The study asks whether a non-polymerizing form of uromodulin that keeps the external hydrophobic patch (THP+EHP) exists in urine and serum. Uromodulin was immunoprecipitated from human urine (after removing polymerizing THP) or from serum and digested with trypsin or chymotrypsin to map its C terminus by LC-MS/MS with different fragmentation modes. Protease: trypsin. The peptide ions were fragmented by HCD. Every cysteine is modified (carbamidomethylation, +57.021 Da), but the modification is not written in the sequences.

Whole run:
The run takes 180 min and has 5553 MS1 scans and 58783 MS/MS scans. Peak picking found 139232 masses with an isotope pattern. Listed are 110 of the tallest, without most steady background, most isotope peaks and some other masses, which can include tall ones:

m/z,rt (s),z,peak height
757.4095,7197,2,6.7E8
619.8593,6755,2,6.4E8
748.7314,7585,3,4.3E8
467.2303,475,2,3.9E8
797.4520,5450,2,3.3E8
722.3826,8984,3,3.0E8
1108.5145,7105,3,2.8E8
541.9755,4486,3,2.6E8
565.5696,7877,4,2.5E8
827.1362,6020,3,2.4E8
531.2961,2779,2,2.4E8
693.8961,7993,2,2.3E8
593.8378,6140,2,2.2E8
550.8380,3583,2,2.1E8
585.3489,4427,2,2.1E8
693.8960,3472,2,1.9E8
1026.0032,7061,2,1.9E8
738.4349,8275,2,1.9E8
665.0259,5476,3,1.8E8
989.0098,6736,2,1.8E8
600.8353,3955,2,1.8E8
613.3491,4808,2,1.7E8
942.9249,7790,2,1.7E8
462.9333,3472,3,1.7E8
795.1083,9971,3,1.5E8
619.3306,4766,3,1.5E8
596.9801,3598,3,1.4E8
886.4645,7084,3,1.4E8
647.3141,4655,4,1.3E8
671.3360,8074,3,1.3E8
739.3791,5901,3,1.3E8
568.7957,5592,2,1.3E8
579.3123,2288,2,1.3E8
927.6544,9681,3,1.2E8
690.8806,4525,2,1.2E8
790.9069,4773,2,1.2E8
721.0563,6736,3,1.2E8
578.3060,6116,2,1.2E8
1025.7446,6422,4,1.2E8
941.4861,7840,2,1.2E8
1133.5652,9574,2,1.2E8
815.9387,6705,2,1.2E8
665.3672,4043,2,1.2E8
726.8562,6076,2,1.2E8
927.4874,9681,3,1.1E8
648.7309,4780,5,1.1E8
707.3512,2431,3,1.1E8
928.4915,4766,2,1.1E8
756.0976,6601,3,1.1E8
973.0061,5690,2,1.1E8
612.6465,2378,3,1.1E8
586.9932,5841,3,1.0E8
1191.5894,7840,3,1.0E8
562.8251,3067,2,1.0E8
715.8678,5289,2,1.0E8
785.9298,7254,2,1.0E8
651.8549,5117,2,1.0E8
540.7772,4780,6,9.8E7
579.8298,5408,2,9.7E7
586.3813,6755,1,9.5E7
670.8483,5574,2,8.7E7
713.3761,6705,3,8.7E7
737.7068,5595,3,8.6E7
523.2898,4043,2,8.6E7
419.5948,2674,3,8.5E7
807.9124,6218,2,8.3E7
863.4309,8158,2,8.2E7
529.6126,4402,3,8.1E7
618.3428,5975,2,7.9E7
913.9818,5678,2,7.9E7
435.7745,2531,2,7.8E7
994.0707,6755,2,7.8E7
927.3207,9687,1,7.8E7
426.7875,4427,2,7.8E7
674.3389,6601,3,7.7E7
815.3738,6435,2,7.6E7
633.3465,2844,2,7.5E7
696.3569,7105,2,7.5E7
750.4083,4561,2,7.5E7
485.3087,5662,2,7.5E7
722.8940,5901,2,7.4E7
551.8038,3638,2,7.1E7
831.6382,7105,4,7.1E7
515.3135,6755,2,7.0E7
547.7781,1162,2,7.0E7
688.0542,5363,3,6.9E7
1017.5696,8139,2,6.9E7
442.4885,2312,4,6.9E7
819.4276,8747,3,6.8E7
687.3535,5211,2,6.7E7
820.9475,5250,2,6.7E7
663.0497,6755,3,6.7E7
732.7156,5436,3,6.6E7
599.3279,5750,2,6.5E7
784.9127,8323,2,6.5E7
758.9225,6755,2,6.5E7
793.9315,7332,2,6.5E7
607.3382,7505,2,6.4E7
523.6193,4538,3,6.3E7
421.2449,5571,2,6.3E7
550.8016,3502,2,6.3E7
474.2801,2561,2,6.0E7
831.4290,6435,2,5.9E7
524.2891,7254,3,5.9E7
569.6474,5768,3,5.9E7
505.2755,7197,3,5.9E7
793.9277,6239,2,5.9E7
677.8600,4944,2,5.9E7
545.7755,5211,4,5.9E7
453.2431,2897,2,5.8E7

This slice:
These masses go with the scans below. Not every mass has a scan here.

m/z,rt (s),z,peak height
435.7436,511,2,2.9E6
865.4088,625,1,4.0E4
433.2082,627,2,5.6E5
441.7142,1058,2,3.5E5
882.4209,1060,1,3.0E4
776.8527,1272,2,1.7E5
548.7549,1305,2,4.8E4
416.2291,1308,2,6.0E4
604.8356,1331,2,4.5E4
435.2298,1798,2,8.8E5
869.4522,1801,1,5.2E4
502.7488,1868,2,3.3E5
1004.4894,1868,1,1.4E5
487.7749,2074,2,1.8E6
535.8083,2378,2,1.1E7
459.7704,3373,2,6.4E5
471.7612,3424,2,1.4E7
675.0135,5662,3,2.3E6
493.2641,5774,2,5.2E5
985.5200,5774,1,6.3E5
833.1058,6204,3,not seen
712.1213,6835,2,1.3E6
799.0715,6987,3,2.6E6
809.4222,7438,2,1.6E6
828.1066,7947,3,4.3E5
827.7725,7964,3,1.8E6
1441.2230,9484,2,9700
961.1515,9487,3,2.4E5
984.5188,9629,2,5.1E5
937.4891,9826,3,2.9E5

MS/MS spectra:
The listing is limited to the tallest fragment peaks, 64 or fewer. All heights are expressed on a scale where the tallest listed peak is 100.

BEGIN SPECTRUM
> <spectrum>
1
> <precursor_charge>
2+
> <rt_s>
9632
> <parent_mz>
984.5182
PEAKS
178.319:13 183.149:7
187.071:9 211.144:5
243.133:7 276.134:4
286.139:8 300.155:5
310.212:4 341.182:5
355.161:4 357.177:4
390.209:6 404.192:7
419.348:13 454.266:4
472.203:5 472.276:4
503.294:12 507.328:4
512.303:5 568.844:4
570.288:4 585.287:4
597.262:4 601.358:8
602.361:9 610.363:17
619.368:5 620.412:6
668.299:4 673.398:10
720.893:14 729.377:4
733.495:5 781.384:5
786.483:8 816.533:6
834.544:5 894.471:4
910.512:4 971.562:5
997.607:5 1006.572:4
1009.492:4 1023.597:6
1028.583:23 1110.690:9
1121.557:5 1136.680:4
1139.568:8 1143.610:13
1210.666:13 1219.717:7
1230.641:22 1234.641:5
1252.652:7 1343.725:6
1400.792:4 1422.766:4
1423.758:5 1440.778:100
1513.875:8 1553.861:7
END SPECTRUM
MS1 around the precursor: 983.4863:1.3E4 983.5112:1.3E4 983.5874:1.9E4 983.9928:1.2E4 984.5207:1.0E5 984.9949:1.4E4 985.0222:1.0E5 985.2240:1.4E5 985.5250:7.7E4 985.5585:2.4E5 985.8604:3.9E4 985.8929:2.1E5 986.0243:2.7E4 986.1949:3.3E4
Assignment: ISIGTPEQNQALIDGLGEL (toss-up)
What each peak is:
b5 472.28
b11 1139.57
b12 1252.65
y2-H2O 243.13
y3-H2O 300.16
y6-H2O 585.29
b5-H2O 454.27
b11-H2O 1121.56
b12-H2O 1234.64

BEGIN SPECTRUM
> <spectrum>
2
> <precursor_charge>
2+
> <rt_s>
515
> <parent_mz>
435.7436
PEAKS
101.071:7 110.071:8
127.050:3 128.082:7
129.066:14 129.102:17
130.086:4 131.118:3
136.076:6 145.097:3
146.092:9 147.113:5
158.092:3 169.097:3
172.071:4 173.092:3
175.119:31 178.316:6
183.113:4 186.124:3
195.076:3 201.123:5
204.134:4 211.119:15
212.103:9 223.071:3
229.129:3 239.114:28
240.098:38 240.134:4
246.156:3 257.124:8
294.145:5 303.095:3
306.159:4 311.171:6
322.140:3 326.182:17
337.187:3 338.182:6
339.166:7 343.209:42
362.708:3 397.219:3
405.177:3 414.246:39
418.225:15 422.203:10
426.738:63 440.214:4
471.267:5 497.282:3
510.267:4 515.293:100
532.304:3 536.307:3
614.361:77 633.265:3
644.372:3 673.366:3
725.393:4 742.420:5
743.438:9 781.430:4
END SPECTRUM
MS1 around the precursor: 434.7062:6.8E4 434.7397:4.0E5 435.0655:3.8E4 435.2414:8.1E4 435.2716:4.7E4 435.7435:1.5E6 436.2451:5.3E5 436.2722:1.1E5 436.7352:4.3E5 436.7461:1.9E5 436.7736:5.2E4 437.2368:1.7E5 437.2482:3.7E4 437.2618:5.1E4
Assignment: QQVTAPAR (near certain)
What each peak is:
y1 175.12
y2 246.16
y3 343.21
y4 414.25
y5 515.29
y6 614.36
y7 742.42
b2 257.12
y1-NH3 158.09
y3-NH3 326.18
y4-NH3 397.22
y5-H2O 497.28
y7-NH3 725.39
y7-H2O++ 362.71
b2-H2O 239.11
b2-NH3 240.10
b3-H2O 338.18
b3-NH3 339.17
b4-NH3 440.21
b5-H2O 510.27
a1 101.07
a2 229.13
precursor-H2O++ 426.74
internal-TA-CO 145.10
internal-AP 169.10
internal-TA 173.09
internal-VT-H2O 183.11
internal-VT 201.12
internal-APA 240.13

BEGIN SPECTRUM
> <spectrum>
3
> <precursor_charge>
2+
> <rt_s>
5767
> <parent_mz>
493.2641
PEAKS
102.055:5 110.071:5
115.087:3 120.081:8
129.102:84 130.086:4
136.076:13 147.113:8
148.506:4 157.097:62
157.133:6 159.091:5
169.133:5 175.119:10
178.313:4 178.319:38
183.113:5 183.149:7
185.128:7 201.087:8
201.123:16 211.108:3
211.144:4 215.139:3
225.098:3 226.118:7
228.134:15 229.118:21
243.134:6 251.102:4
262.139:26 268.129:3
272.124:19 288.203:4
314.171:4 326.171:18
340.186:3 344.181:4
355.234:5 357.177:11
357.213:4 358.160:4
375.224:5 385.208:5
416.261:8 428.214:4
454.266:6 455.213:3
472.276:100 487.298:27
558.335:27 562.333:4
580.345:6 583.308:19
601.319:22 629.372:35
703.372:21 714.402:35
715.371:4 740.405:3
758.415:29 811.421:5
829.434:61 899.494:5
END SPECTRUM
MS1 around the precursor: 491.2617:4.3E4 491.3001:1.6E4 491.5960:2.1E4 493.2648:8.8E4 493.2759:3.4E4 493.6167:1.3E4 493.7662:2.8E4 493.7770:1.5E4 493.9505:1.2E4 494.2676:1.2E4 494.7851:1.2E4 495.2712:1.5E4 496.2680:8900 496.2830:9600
Assignment: (carb)-LDLEPIDK (very likely)
What each peak is:
y1 147.11
y2 262.14
y3 375.22
y4 472.28
y5 601.32
y6 714.40
y7 829.43
b1 157.10
b2 272.12
b3 385.21
y1-NH3 130.09
y4-H2O 454.27
y5-H2O 583.31
y7-H2O 811.42
a1 129.10
a3 357.21
internal-PI-CO 183.15
internal-DL-CO 201.12
internal-PI 211.14
internal-LE-CO 215.14
internal-DL 229.12
internal-LE 243.13
internal-PID 326.17
internal-LEP 340.19
internal-DLE 358.16
internal-DLEP 455.21
immonium E 102.06

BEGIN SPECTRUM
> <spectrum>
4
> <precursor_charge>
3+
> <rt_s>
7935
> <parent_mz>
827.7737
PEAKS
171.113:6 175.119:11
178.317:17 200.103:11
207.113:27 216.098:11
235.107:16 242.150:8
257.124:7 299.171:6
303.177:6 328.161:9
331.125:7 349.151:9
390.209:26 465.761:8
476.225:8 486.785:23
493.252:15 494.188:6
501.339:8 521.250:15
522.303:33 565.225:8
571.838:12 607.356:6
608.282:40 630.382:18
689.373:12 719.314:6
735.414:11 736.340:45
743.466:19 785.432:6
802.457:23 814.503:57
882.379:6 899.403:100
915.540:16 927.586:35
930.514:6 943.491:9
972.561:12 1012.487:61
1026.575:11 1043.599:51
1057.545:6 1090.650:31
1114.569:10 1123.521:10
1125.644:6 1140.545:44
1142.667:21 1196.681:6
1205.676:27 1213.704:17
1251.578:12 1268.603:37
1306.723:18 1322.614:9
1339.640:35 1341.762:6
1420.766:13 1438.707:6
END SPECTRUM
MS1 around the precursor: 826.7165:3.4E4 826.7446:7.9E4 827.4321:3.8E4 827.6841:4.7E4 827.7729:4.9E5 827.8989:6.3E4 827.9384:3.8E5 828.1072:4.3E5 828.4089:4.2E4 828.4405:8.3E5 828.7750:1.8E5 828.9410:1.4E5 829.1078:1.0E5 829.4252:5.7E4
Assignment: QVHQPVILGAVAQQLYQAM(ox)SQR (near certain)
What each peak is:
y1 175.12
y2 303.18
y3 390.21
y5 608.28
y6 736.34
y7 899.40
y8 1012.49
y9 1140.55
y10 1268.60
y11 1339.64
y12 1438.71
b4 493.25
b6 689.37
b7 802.46
b8 915.54
b9 972.56
b9++ 486.79
b10 1043.60
b10++ 522.30
b11 1142.67
b11++ 571.84
b12 1213.70
b12++ 607.36
b13 1341.76
b14++ 735.41
y6-NH3 719.31
y7-NH3 882.38
y9-NH3 1123.52
y10-NH3 1251.58
y11-NH3 1322.61
b4-NH3 476.23
b7-NH3 785.43
b10-NH3 1026.58
b11-NH3 1125.64
b12-NH3 1196.68
internal-LG 171.11
internal-AQ 200.10
internal-SQ 216.10
internal-QL 242.15
internal-QQ 257.12
internal-VAQ 299.17
internal-AQQ 328.16
Likely co-fragmented peptide: AYNTDYIAIEQLLK/2 at m/z 827.94, with b2 235.11, b3 349.15, y4 501.34, b5 565.23, y5 630.38, y6 743.47, y7 814.50, y8 927.59, y9 1090.65, y10 1205.68, y11 1306.72, y12 1420.77

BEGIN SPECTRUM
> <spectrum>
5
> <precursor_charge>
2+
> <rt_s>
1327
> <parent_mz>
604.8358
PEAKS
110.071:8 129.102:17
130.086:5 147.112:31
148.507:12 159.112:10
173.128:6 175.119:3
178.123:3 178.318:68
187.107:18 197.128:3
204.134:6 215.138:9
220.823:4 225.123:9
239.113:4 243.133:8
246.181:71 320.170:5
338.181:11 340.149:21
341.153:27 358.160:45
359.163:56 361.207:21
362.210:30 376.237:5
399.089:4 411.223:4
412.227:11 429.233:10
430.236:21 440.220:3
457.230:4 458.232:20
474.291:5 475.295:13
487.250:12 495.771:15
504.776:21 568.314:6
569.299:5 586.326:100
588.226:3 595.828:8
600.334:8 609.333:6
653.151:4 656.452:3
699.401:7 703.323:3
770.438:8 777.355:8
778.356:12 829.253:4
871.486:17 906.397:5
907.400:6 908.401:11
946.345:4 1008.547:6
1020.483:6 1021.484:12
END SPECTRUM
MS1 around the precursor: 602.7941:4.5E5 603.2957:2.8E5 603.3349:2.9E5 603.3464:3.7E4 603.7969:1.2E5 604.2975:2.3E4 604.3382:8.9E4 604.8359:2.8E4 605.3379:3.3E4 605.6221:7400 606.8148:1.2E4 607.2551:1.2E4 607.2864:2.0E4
Assignment: SLHTAVIGPEGK (near certain)
What each peak is:
y1 147.11
y2 204.13
y5 487.25
y6 600.33
y7 699.40
y8 770.44
y9 871.49
y10 1008.55
y10++ 504.78
b3 338.18
b6 609.33
y1-H2O 129.10
y1-NH3 130.09
y2-NH3 187.11
y10-H2O++ 495.77
b3-H2O 320.17
a2 173.13
precursor-H2O++ 595.83
immonium H 110.07

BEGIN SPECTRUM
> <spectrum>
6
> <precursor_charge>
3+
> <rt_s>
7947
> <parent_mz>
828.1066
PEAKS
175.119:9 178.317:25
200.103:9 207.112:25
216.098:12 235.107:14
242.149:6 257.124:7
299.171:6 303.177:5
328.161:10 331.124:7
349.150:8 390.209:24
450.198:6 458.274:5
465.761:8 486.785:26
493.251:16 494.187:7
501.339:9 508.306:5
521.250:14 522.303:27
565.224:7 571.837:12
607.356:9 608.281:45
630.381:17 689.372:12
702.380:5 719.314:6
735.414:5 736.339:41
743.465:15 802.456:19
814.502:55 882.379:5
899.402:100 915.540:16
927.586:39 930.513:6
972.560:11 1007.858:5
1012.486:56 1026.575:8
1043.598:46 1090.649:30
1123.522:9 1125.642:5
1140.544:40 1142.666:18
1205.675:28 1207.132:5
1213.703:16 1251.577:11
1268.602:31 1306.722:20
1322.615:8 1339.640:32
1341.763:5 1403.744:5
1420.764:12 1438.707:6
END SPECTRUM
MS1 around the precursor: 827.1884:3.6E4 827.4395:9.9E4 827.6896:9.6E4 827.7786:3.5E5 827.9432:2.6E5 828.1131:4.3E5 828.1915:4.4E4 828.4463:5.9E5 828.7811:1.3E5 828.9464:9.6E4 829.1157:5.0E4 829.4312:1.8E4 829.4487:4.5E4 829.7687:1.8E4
Assignment: QVHQPVILGAVAQQLYQAM(ox)SQR with an M+1 precursor (near certain)
What each peak is:
y1 175.12
y2 303.18
y3 390.21
y5 608.28
y6 736.34
y7 899.40
y8 1012.49
y9 1140.54
y10 1268.60
y11 1339.64
y12 1438.71
b4 493.25
b6 689.37
b7 802.46
b8 915.54
b8++ 458.27
b9 972.56
b9++ 486.79
b10 1043.60
b10++ 522.30
b11 1142.67
b11++ 571.84
b12 1213.70
b12++ 607.36
b13 1341.76
b14++ 735.41
y6-NH3 719.31
y7-NH3 882.38
y9-NH3 1123.52
y10-NH3 1251.58
y11-NH3 1322.62
b10-NH3 1026.58
b11-NH3 1125.64
internal-AQ 200.10
internal-SQ 216.10
internal-QL 242.15
internal-QQ 257.12
internal-VAQ 299.17
internal-AQQ 328.16

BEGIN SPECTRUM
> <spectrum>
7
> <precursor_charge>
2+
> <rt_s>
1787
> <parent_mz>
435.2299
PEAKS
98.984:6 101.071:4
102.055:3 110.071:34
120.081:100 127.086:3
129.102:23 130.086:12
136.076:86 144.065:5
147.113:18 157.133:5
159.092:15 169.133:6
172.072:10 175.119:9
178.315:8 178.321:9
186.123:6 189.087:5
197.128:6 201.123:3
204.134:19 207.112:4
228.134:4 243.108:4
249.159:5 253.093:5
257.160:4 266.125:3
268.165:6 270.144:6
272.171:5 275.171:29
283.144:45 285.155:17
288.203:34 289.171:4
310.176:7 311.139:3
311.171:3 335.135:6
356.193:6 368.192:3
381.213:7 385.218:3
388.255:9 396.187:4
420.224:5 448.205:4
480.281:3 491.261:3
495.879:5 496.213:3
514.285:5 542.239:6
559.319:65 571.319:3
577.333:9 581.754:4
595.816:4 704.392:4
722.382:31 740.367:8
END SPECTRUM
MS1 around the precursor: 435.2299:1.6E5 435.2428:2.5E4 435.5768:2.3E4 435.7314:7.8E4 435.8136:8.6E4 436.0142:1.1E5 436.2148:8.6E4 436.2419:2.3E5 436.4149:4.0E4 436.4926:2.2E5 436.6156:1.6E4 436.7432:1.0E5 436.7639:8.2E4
Assignment: FYGNIAGK (near certain)
What each peak is:
y1 147.11
y2 204.13
y3 275.17
y4 388.26
y6 559.32
y7 722.38
b2 311.14
y1-H2O 129.10
y1-NH3 130.09
y2-H2O 186.12
y3-H2O 257.16
a2 283.14
internal-GN 172.07
internal-NI 228.13
internal-GNI 285.16
internal-YGN 335.14
internal-GNIA 356.19
immonium F 120.08
immonium Y 136.08

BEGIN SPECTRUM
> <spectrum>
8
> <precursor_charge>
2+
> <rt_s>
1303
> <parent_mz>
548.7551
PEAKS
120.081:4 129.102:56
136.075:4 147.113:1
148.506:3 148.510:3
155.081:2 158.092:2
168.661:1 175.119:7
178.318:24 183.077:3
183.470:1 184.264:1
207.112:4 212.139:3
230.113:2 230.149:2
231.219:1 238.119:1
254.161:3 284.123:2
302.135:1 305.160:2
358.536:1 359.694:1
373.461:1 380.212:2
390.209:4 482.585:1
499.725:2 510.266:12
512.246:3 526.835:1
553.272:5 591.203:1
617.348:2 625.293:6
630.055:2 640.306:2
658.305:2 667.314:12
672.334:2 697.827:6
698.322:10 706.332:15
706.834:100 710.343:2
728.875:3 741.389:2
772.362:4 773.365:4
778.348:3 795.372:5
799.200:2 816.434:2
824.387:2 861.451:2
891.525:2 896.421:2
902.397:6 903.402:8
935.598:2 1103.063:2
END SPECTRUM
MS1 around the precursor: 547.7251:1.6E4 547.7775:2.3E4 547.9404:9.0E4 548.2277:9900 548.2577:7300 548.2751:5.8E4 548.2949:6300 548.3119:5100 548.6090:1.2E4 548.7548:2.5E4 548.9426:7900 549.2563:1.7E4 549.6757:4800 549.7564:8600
Assignment: (ac)-SATQNYGTGR (very likely)
What each peak is:
y1 175.12
y4 390.21
y5 553.27
y6 667.31
y7 795.37
y8 896.42
b3 302.14
y1-NH3 158.09
y7-NH3 778.35
b2-H2O 183.08
b3-H2O 284.12
immonium Y 136.08

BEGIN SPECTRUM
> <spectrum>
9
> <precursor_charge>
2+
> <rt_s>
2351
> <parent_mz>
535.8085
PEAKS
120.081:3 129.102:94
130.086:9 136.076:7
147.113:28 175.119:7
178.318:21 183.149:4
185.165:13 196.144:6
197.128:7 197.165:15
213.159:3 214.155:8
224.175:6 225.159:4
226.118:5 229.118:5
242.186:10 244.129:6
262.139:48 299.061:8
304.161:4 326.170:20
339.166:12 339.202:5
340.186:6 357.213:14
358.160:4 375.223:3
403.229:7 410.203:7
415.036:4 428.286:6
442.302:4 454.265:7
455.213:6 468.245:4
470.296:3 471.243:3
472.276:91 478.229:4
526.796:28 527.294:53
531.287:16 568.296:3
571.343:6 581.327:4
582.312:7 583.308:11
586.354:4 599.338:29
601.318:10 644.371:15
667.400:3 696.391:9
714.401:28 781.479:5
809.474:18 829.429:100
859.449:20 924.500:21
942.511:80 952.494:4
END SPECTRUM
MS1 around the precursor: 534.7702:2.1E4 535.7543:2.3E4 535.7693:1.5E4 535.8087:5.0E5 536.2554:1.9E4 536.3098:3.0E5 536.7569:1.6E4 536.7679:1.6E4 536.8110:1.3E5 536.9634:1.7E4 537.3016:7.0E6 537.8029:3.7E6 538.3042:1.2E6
Compared with scan 3, this peptide measures about 85.09 Da heavier. Recurring here: scan 3's y1, y2, y3, y4, y5, y6 and y7. Moved by the same mass: that scan's b1 to 242.19 (b2 here), b2 to 357.21 (b3 here), b3 to 470.30 (b4 here).
Assignment: KLDLEPIDK (near certain)
What each peak is:
y1 147.11
y2 262.14
y3 375.22
y4 472.28
y5 601.32
y6 714.40
y7 829.43
y8 942.51
b2 242.19
b3 357.21
b4 470.30
b5 599.34
b6 696.39
b7 809.47
b8 924.50
y1-H2O 129.10
y1-NH3 130.09
y2-H2O 244.13
y4-H2O 454.27
y5-H2O 583.31
b2-H2O 224.18
b2-NH3 225.16
b3-H2O 339.20
b3-NH3 340.19
b5-H2O 581.33
b5-NH3 582.31
a4 442.30
a5 571.34
a7 781.48
precursor-NH3++ 527.29
internal-LD 229.12
internal-PID 326.17
internal-DLE 358.16
internal-DLEP 455.21
internal-LDLE 471.24

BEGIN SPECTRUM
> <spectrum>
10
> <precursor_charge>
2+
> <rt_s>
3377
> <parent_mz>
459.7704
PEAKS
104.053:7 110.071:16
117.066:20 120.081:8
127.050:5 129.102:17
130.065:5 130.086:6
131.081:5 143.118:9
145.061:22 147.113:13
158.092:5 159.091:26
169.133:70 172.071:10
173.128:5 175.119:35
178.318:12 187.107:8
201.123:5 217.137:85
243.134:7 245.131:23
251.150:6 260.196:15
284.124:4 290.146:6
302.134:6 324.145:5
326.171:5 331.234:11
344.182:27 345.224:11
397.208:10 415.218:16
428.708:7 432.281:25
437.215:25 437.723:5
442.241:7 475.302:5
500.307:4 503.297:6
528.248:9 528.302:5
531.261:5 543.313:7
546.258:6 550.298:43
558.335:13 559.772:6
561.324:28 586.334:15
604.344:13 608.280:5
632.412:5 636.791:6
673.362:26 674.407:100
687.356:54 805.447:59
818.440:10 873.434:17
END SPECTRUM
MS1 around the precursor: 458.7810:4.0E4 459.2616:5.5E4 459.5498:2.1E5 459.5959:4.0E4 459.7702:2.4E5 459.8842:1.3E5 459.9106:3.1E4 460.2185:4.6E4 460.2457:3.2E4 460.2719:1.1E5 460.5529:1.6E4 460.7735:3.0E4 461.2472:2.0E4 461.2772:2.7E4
Assignment: IMIETALK (near certain)
What each peak is:
y1 147.11
y2 260.20
y3 331.23
y4 432.28
y5 561.32
y6 674.41
y7 805.45
b2 245.13
y1-H2O 129.10
y1-NH3 130.09
y5-H2O 543.31
a2 217.14
internal-ETA-H2O 284.12
internal-ETA 302.13
internal-IET-H2O 326.17
internal-IET 344.18
internal-IETA 415.22
immonium M 104.05
Likely co-fragmented peptide: SGNGSTWHLFDR/3 at m/z 459.55, with b2 145.06, y1 175.12, y2 290.15, y3 437.22, y4 550.30, y5 687.36, y6 873.43

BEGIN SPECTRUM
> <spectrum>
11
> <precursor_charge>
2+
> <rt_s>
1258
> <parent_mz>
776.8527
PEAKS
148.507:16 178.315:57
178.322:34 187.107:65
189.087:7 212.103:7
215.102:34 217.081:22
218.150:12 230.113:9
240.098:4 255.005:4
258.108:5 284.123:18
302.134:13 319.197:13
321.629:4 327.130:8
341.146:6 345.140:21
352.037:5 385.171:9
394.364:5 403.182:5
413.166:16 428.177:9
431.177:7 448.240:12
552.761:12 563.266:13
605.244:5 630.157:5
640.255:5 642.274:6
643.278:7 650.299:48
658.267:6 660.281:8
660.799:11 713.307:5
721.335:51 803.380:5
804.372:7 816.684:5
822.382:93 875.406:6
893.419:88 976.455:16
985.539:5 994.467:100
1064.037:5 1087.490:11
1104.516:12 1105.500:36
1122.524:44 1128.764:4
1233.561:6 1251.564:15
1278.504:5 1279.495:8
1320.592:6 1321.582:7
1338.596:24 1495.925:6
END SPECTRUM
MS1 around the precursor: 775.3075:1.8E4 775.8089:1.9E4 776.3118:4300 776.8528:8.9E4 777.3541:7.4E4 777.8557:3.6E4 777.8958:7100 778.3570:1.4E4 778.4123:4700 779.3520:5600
Assignment: DVSEQTATASDETAK (near certain)
What each peak is:
y2 218.15
y3 319.20
y4 448.24
y5 563.27
y6 650.30
y7 721.34
y8 822.38
y9 893.42
y10 994.47
y11 1122.52
y12 1251.56
y13 1338.60
b2 215.10
b3 302.13
b4 431.18
b6 660.28
y8-H2O 804.37
y8-NH3++ 403.18
y9-H2O 875.41
y10-H2O 976.46
y11-H2O 1104.52
y11-NH3 1105.50
y11-H2O++ 552.76
y12-H2O 1233.56
y13-H2O 1320.59
y13-NH3 1321.58
y13-H2O++ 660.80
b3-H2O 284.12
b4-H2O 413.17
b6-H2O 642.27
b7-H2O 713.31
a2 187.11
internal-SE-CO 189.09
internal-QT-H2O 212.10
internal-SE 217.08
internal-QT 230.11
internal-EQ-H2O 240.10
internal-EQ 258.11
internal-SEQ-H2O 327.13
internal-SEQ 345.14

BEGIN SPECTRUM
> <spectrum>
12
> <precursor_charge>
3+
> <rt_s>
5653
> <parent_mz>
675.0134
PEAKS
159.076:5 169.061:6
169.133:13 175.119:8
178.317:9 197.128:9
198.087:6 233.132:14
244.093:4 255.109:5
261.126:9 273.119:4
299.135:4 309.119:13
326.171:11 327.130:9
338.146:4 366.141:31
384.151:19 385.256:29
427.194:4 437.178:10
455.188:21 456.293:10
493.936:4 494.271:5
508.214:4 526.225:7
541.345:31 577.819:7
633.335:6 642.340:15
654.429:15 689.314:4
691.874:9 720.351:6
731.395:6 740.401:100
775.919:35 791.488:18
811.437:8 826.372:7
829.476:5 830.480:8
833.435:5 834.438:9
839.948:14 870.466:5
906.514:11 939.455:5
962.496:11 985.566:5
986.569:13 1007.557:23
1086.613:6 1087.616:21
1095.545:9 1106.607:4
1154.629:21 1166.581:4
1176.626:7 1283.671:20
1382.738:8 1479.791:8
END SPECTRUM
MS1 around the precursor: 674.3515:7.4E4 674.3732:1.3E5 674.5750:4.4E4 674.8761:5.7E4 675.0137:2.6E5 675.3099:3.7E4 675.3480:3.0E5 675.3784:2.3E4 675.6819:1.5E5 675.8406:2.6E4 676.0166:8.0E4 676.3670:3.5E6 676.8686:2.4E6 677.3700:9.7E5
Assignment: EGGTGAAPVEFTDHIGVPLR (near certain)
What each peak is:
y1 175.12
y3 385.26
y5 541.35
y6 654.43
y7 791.49
y8 906.51
y9 1007.56
y10 1154.63
y10++ 577.82
y11 1283.67
y11++ 642.34
y12 1382.74
y12++ 691.87
y13 1479.79
y13++ 740.40
y14++ 775.92
y15++ 811.44
y16++ 839.95
b3 244.09
y11-H2O++ 633.34
y13-H2O++ 731.40
b2-H2O 169.06
b4-H2O 327.13
b5-H2O 384.15
b6-H2O 455.19
b7-H2O 526.23
a2 159.08
internal-PV-CO 169.13
internal-PV 197.13
internal-GGTG 273.12
internal-PVE 326.17
internal-PVEFTD 689.31

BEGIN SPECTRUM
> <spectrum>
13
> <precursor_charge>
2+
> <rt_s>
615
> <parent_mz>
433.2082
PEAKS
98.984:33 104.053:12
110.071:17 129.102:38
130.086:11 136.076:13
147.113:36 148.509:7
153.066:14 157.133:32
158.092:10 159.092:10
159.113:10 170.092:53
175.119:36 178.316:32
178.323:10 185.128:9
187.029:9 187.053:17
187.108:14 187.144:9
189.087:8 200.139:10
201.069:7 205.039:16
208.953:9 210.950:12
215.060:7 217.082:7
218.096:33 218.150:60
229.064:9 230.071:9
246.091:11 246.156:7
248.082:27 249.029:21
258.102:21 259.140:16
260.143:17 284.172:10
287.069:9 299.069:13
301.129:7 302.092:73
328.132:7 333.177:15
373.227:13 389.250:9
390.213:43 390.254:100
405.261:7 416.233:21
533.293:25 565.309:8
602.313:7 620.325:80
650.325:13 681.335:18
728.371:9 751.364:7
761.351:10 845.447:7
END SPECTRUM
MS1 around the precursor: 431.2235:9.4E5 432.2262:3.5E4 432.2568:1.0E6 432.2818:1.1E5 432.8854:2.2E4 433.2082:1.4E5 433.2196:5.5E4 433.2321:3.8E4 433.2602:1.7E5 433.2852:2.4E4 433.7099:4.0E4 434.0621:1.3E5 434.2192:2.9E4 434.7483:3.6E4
Assignment: NMSVTDAK (near certain)
What each peak is:
y1 147.11
y2 218.15
y3 333.18
y5 533.29
y6 620.33
y7 751.36
b2 246.09
y1-H2O 129.10
y1-NH3 130.09
y2-H2O 200.14
y6-H2O 602.31
b2-NH3 229.06
a2 218.10
immonium M 104.05

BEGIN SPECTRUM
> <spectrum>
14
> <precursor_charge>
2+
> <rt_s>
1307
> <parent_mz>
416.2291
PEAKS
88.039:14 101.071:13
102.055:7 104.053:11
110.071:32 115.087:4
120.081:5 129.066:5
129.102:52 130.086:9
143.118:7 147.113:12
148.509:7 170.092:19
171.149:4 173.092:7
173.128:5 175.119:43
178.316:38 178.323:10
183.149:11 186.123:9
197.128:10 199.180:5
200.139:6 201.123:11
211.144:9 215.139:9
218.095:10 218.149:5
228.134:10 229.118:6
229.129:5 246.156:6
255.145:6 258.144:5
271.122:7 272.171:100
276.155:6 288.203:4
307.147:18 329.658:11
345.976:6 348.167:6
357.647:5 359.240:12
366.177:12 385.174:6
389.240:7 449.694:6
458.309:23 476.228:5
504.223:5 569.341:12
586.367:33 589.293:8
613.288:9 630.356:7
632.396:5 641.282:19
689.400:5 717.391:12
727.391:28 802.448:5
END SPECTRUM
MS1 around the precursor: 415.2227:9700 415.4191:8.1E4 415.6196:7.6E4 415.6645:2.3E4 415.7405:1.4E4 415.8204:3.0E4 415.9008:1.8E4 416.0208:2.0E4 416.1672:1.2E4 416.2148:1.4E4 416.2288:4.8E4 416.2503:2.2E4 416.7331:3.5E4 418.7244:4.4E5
Assignment: NMQVLAR (very likely)
What each peak is:
y1 175.12
y2 246.16
y3 359.24
y4 458.31
y5 586.37
y2-NH3 229.13
y5-NH3 569.34
a2 218.10
immonium Q 101.07
immonium M 104.05

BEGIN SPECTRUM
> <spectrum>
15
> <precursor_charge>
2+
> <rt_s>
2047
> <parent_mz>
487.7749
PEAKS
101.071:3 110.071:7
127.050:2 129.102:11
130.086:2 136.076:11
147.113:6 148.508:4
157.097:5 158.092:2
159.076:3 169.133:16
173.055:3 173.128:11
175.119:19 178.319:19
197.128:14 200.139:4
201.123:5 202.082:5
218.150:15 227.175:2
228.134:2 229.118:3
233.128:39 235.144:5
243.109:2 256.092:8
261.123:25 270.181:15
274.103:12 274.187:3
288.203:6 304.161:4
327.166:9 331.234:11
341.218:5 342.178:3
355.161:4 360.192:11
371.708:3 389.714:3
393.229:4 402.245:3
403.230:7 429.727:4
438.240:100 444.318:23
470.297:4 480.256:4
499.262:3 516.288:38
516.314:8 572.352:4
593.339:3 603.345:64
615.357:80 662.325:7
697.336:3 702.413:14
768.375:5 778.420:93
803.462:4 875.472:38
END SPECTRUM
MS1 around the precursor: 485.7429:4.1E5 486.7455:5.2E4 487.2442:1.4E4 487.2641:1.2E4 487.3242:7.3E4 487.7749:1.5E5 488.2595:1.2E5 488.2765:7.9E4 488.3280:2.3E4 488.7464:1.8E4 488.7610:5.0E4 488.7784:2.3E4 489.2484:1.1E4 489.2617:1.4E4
Assignment: VPYVNQVR (near certain)
What each peak is:
y1 175.12
y2 274.19
y3 402.25
y4 516.29
y5 615.36
y6 778.42
y6++ 389.71
y7 875.47
y7++ 438.24
b2 197.13
b3 360.19
y1-NH3 158.09
y4-NH3 499.26
y7-NH3++ 429.73
b3-H2O 342.18
a2 169.13
internal-QV-CO 200.14
internal-QV 228.13
internal-PY-CO 233.13
internal-NQ 243.11
internal-PY 261.12
immonium Q 101.07
immonium Y 136.08

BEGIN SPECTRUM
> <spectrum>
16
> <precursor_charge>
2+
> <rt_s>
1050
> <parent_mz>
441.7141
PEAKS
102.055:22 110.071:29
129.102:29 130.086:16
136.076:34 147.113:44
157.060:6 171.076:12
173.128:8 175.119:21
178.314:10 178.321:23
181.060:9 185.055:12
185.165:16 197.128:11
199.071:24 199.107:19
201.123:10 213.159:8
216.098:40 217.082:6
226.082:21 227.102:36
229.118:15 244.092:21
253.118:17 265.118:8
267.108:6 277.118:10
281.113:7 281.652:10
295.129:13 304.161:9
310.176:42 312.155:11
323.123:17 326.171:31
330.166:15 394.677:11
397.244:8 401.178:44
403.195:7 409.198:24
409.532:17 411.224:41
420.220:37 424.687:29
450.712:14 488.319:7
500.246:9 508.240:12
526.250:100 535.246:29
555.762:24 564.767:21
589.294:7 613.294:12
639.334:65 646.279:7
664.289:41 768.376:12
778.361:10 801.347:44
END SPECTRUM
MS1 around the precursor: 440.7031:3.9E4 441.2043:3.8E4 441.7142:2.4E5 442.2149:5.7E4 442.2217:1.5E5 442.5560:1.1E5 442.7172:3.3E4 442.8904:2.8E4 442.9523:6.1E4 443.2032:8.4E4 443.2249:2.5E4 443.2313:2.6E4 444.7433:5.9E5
Assignment: NELDTYK (near certain)
What each peak is:
y1 147.11
y2 310.18
y3 411.22
y4 526.25
y5 639.33
y6 768.38
b2 244.09
y1-H2O 129.10
y1-NH3 130.09
y4-H2O 508.24
b2-H2O 226.08
a2 216.10
internal-LDT-H2O 312.16
internal-LDT 330.17
immonium E 102.06
immonium Y 136.08

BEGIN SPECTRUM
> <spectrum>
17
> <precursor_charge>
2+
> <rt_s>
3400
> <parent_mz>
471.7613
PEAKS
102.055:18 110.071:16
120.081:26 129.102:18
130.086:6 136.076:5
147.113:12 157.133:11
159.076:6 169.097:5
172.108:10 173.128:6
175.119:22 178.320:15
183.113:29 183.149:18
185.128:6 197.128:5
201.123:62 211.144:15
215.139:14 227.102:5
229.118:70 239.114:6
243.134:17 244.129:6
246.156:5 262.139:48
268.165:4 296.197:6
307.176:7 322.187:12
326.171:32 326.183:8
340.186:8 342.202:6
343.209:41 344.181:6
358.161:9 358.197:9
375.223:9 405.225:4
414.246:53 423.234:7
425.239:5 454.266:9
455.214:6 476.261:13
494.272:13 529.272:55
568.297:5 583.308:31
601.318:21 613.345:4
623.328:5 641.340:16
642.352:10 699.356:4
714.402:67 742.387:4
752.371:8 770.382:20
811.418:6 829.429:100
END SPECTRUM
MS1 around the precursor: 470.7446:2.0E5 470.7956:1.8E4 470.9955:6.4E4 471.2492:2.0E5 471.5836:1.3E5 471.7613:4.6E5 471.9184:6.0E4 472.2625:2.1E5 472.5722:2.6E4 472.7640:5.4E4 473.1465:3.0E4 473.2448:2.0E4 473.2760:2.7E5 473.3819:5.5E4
Against scan 3, the neutral mass is about 43.01 Da lighter. Shared peaks include scan 3's y1, y2, y3, y5, y6 and y7. Moved by the same mass: scan 3's b2 to 229.12, b3 to 342.20.
Assignment: LDLEPIDK (very likely)
What each peak is:
y1 147.11
y2 262.14
y3 375.22
y5 601.32
y6 714.40
y7 829.43
b2 229.12
b3 342.20
b5 568.30
y1-H2O 129.10
y1-NH3 130.09
y2-H2O 244.13
y3-NH3 358.20
y4-H2O 454.27
y5-H2O 583.31
y7-H2O 811.42
a2 201.12
internal-PI-CO 183.15
internal-PI 211.14
internal-LE-CO 215.14
internal-EP 227.10
internal-LE 243.13
internal-PID 326.17
internal-LEP 340.19
internal-DLE 358.16
internal-DLEP 455.21
immonium E 102.06
Likely co-fragmented peptide: ALHTAFELDAPAR/3 at m/z 471.25, with y1 175.12, b2 185.13, y2 246.16, b3 322.19, y3 343.21, y4 414.25, b4 423.23, b5 494.27, y5 529.27, b6 641.34, y6 642.35, b7 770.38

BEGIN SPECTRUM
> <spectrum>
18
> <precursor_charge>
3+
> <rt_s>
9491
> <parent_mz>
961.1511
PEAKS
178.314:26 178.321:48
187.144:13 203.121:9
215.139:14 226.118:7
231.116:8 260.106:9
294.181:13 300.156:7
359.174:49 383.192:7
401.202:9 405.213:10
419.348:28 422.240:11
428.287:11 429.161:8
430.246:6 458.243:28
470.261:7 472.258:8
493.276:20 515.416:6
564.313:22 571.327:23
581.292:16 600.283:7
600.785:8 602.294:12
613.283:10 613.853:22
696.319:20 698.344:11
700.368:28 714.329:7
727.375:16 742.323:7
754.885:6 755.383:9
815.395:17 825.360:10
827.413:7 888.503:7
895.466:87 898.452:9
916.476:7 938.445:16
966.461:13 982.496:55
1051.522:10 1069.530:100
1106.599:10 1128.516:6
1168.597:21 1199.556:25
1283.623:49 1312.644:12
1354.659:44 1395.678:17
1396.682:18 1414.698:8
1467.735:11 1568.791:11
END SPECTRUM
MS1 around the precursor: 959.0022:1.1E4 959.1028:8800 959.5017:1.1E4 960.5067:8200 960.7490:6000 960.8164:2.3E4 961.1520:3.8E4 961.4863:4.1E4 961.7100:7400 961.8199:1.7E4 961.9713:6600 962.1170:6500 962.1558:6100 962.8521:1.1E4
Assignment: VMQVLEDPTDALTIADVSSPAYAAQFK with an M+1 precursor (near certain)
What each peak is:
y2 294.18
y3 422.24
y4 493.28
y5 564.31
y6 727.38
y8 895.47
y9 982.50
y10 1069.53
y11 1168.60
y12 1283.62
y13 1354.66
y14 1467.74
y15 1568.79
b2 231.12
b3 359.17
b4 458.24
b5 571.33
b6 700.37
b7 815.40
b10 1128.52
b11 1199.56
b12 1312.64
y3-NH3 405.21
y10-H2O 1051.52
b13-H2O 1395.68
a2 203.12
a4 430.25
internal-LT-CO 187.14
internal-LT 215.14
internal-MQ 260.11
internal-DAL 300.16
internal-TDAL 401.20
internal-DPTD 429.16
internal-QVLE 470.26
internal-MQVL 472.26
internal-PAYAAQ 602.29
b13-H2O isotope 1396.68

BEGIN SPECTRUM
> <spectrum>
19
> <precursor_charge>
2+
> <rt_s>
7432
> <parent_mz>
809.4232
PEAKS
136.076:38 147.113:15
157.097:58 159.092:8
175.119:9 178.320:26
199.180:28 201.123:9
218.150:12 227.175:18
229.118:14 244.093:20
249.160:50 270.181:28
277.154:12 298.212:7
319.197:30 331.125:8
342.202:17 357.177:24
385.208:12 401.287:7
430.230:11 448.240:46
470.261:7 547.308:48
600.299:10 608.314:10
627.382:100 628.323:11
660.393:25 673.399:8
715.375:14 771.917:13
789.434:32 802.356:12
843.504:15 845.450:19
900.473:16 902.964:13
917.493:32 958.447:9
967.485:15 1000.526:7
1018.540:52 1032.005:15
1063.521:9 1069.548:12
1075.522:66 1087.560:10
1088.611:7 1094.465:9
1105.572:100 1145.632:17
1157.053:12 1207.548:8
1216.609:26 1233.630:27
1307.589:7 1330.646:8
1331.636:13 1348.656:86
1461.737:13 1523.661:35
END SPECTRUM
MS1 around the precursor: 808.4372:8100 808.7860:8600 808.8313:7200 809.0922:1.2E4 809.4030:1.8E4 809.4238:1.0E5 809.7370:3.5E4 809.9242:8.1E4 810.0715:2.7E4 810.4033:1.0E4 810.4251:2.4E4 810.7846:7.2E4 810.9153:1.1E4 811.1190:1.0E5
Assignment: (carb)-LIDQSTQEIVETAK (likely)
What each peak is:
y1 147.11
y2 218.15
y3 319.20
y4 448.24
y5 547.31
y6 660.39
y7 789.43
y8 917.49
y9 1018.54
y10 1105.57
y11 1233.63
y12 1348.66
y13 1461.74
b1 157.10
b2 270.18
b3 385.21
b5 600.30
b8 958.45
y2-NH3 201.12
y4-H2O 430.23
y8-NH3 900.47
y9-H2O 1000.53
y10-H2O 1087.56
y11-NH3 1216.61
y11-H2O++ 608.31
y12-H2O 1330.65
y12-NH3 1331.64
internal-ID 229.12
internal-DQ 244.09
internal-DQS 331.13
internal-EIV 342.20
internal-IDQ 357.18
internal-QEIV 470.26

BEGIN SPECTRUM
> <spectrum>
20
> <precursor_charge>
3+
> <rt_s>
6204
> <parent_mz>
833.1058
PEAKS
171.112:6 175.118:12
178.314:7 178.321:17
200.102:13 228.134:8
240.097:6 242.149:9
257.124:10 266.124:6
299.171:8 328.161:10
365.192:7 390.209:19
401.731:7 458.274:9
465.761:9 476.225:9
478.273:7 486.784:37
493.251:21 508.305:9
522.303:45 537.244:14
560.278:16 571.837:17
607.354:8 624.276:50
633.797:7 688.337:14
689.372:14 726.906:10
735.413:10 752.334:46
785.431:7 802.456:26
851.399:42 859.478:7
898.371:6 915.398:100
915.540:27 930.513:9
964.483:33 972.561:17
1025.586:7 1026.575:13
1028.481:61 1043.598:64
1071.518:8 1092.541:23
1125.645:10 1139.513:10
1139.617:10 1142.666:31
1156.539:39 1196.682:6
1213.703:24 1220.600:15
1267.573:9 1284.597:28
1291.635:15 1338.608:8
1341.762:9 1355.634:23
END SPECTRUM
Relative to scan 4, the neutral mass is about 16.00 Da heavier. Recurring here: that scan's b11, b11++, b12, b12++, b13, b14++, y1 and y3. Moved by the same mass: scan 4's y5 to 624.28, y6 to 752.33, y7 to 915.40, y8 to 1028.48, y9 to 1156.54.
Assignment: QVHQPVILGAVAQQLYQAM(diox)SQR (very likely)
What each peak is:
y1 175.12
y3 390.21
y5 624.28
y6 752.33
y7 915.40
y8 1028.48
y9 1156.54
y10 1284.60
y11 1355.63
b2 228.13
b3 365.19
b4 493.25
b6 689.37
b7 802.46
b7++ 401.73
b8 915.54
b8++ 458.27
b9 972.56
b9++ 486.78
b10 1043.60
b10++ 522.30
b11 1142.67
b11++ 571.84
b12 1213.70
b12++ 607.35
b13 1341.76
b14++ 735.41
y7-NH3 898.37
y9-NH3 1139.51
y10-NH3 1267.57
y10-H2O++ 633.80
y11-NH3 1338.61
b4-NH3 476.23
b7-NH3 785.43
b9-NH3++ 478.27
b10-H2O 1025.59
b10-NH3 1026.58
b11-NH3 1125.65
b12-NH3 1196.68
b14-NH3++ 726.91
internal-LG 171.11
internal-AQ 200.10
internal-QL 242.15
internal-QQ 257.12
internal-HQ 266.12
internal-VAQ 299.17
internal-AQQ 328.16

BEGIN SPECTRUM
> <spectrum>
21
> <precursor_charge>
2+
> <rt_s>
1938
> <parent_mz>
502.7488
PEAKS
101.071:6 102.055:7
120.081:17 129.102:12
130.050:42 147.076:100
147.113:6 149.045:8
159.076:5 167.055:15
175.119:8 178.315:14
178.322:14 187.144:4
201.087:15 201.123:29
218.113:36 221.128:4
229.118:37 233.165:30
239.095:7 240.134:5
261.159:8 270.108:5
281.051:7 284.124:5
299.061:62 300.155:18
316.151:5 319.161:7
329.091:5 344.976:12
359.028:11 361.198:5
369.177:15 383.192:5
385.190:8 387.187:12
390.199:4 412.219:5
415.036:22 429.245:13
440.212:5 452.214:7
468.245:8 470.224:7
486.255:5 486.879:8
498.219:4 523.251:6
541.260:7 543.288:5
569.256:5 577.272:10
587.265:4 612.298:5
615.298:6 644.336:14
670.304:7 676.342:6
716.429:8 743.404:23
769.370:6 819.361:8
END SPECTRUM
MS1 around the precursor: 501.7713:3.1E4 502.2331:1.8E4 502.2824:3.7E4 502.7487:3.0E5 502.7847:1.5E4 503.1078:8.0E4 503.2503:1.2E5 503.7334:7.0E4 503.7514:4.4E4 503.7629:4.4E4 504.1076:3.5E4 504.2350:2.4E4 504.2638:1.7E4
Assignment: VEASVEATAQ (near certain)
What each peak is:
y1 147.08
y2 218.11
y3 319.16
y4 390.20
b2 229.12
b3 300.16
b4 387.19
b5 486.26
b6 615.30
y1-NH3 130.05
y2-NH3 201.09
b4-H2O 369.18
b5-H2O 468.25
b8-H2O 769.37
a2 201.12
internal-AS 159.08
internal-SVE 316.15
immonium Q 101.07
immonium E 102.06

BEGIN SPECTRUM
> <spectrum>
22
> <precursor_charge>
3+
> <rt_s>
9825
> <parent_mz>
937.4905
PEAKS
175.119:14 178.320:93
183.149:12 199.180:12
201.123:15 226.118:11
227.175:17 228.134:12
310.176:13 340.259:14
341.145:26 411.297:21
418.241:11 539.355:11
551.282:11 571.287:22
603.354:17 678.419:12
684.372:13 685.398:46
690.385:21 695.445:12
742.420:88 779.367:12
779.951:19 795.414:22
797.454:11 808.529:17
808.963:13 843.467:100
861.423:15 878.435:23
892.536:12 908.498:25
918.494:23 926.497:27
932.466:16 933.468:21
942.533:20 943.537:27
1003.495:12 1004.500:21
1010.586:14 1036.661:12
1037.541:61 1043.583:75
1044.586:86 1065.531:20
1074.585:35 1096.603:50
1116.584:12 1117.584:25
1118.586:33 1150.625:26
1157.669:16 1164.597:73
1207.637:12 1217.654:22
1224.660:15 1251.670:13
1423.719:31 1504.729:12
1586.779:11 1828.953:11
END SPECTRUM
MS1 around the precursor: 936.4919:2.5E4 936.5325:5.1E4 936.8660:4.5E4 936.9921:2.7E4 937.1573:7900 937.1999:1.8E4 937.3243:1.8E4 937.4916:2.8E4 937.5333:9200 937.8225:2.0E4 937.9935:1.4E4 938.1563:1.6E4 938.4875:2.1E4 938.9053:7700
Assignment: RFISQYLELTGDYQGLELLNFYK (very likely)
What each peak is:
y2 310.18
y4 571.29
y5 684.37
y6 797.45
y7 926.50
y9 1096.60
y10 1224.66
b6 795.41
b7 908.50
b8 1037.54
b9 1150.63
b10 1251.67
b12 1423.72
b13 1586.78
y10-NH3 1207.64
Likely co-fragmented peptide: GELNELVLAAACIAGVDR/2 at m/z 935.99, with y1 175.12, y8 861.42, y9 932.47, y10 1003.50, y11 1116.58

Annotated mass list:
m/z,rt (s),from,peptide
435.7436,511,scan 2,QQVTAPAR
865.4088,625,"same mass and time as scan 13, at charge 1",NMSVTDAK
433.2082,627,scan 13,NMSVTDAK
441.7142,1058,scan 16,NELDTYK
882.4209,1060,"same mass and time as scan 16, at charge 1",NELDTYK
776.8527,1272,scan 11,DVSEQTATASDETAK
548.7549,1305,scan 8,(ac)-SATQNYGTGR
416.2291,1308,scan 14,NMQVLAR
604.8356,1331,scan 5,SLHTAVIGPEGK
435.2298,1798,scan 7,FYGNIAGK
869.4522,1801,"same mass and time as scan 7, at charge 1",FYGNIAGK
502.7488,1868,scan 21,VEASVEATAQ
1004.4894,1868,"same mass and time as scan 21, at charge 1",VEASVEATAQ
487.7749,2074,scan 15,VPYVNQVR
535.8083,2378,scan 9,KLDLEPIDK
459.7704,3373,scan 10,IMIETALK
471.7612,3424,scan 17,LDLEPIDK
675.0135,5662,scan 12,EGGTGAAPVEFTDHIGVPLR
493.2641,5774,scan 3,(carb)-LDLEPIDK
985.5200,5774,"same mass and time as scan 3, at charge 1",(carb)-LDLEPIDK
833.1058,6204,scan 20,QVHQPVILGAVAQQLYQAM(diox)SQR
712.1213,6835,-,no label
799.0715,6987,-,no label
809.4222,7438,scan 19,(carb)-LIDQSTQEIVETAK (uncertain)
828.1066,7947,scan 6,QVHQPVILGAVAQQLYQAM(ox)SQR with an M+1 precursor
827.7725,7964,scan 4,QVHQPVILGAVAQQLYQAM(ox)SQR
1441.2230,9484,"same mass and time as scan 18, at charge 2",VMQVLEDPTDALTIADVSSPAYAAQFK with an M+1 precursor
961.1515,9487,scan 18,VMQVLEDPTDALTIADVSSPAYAAQFK with an M+1 precursor
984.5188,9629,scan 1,ISIGTPEQNQALIDGLGEL (uncertain)
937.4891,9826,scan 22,RFISQYLELTGDYQGLELLNFYK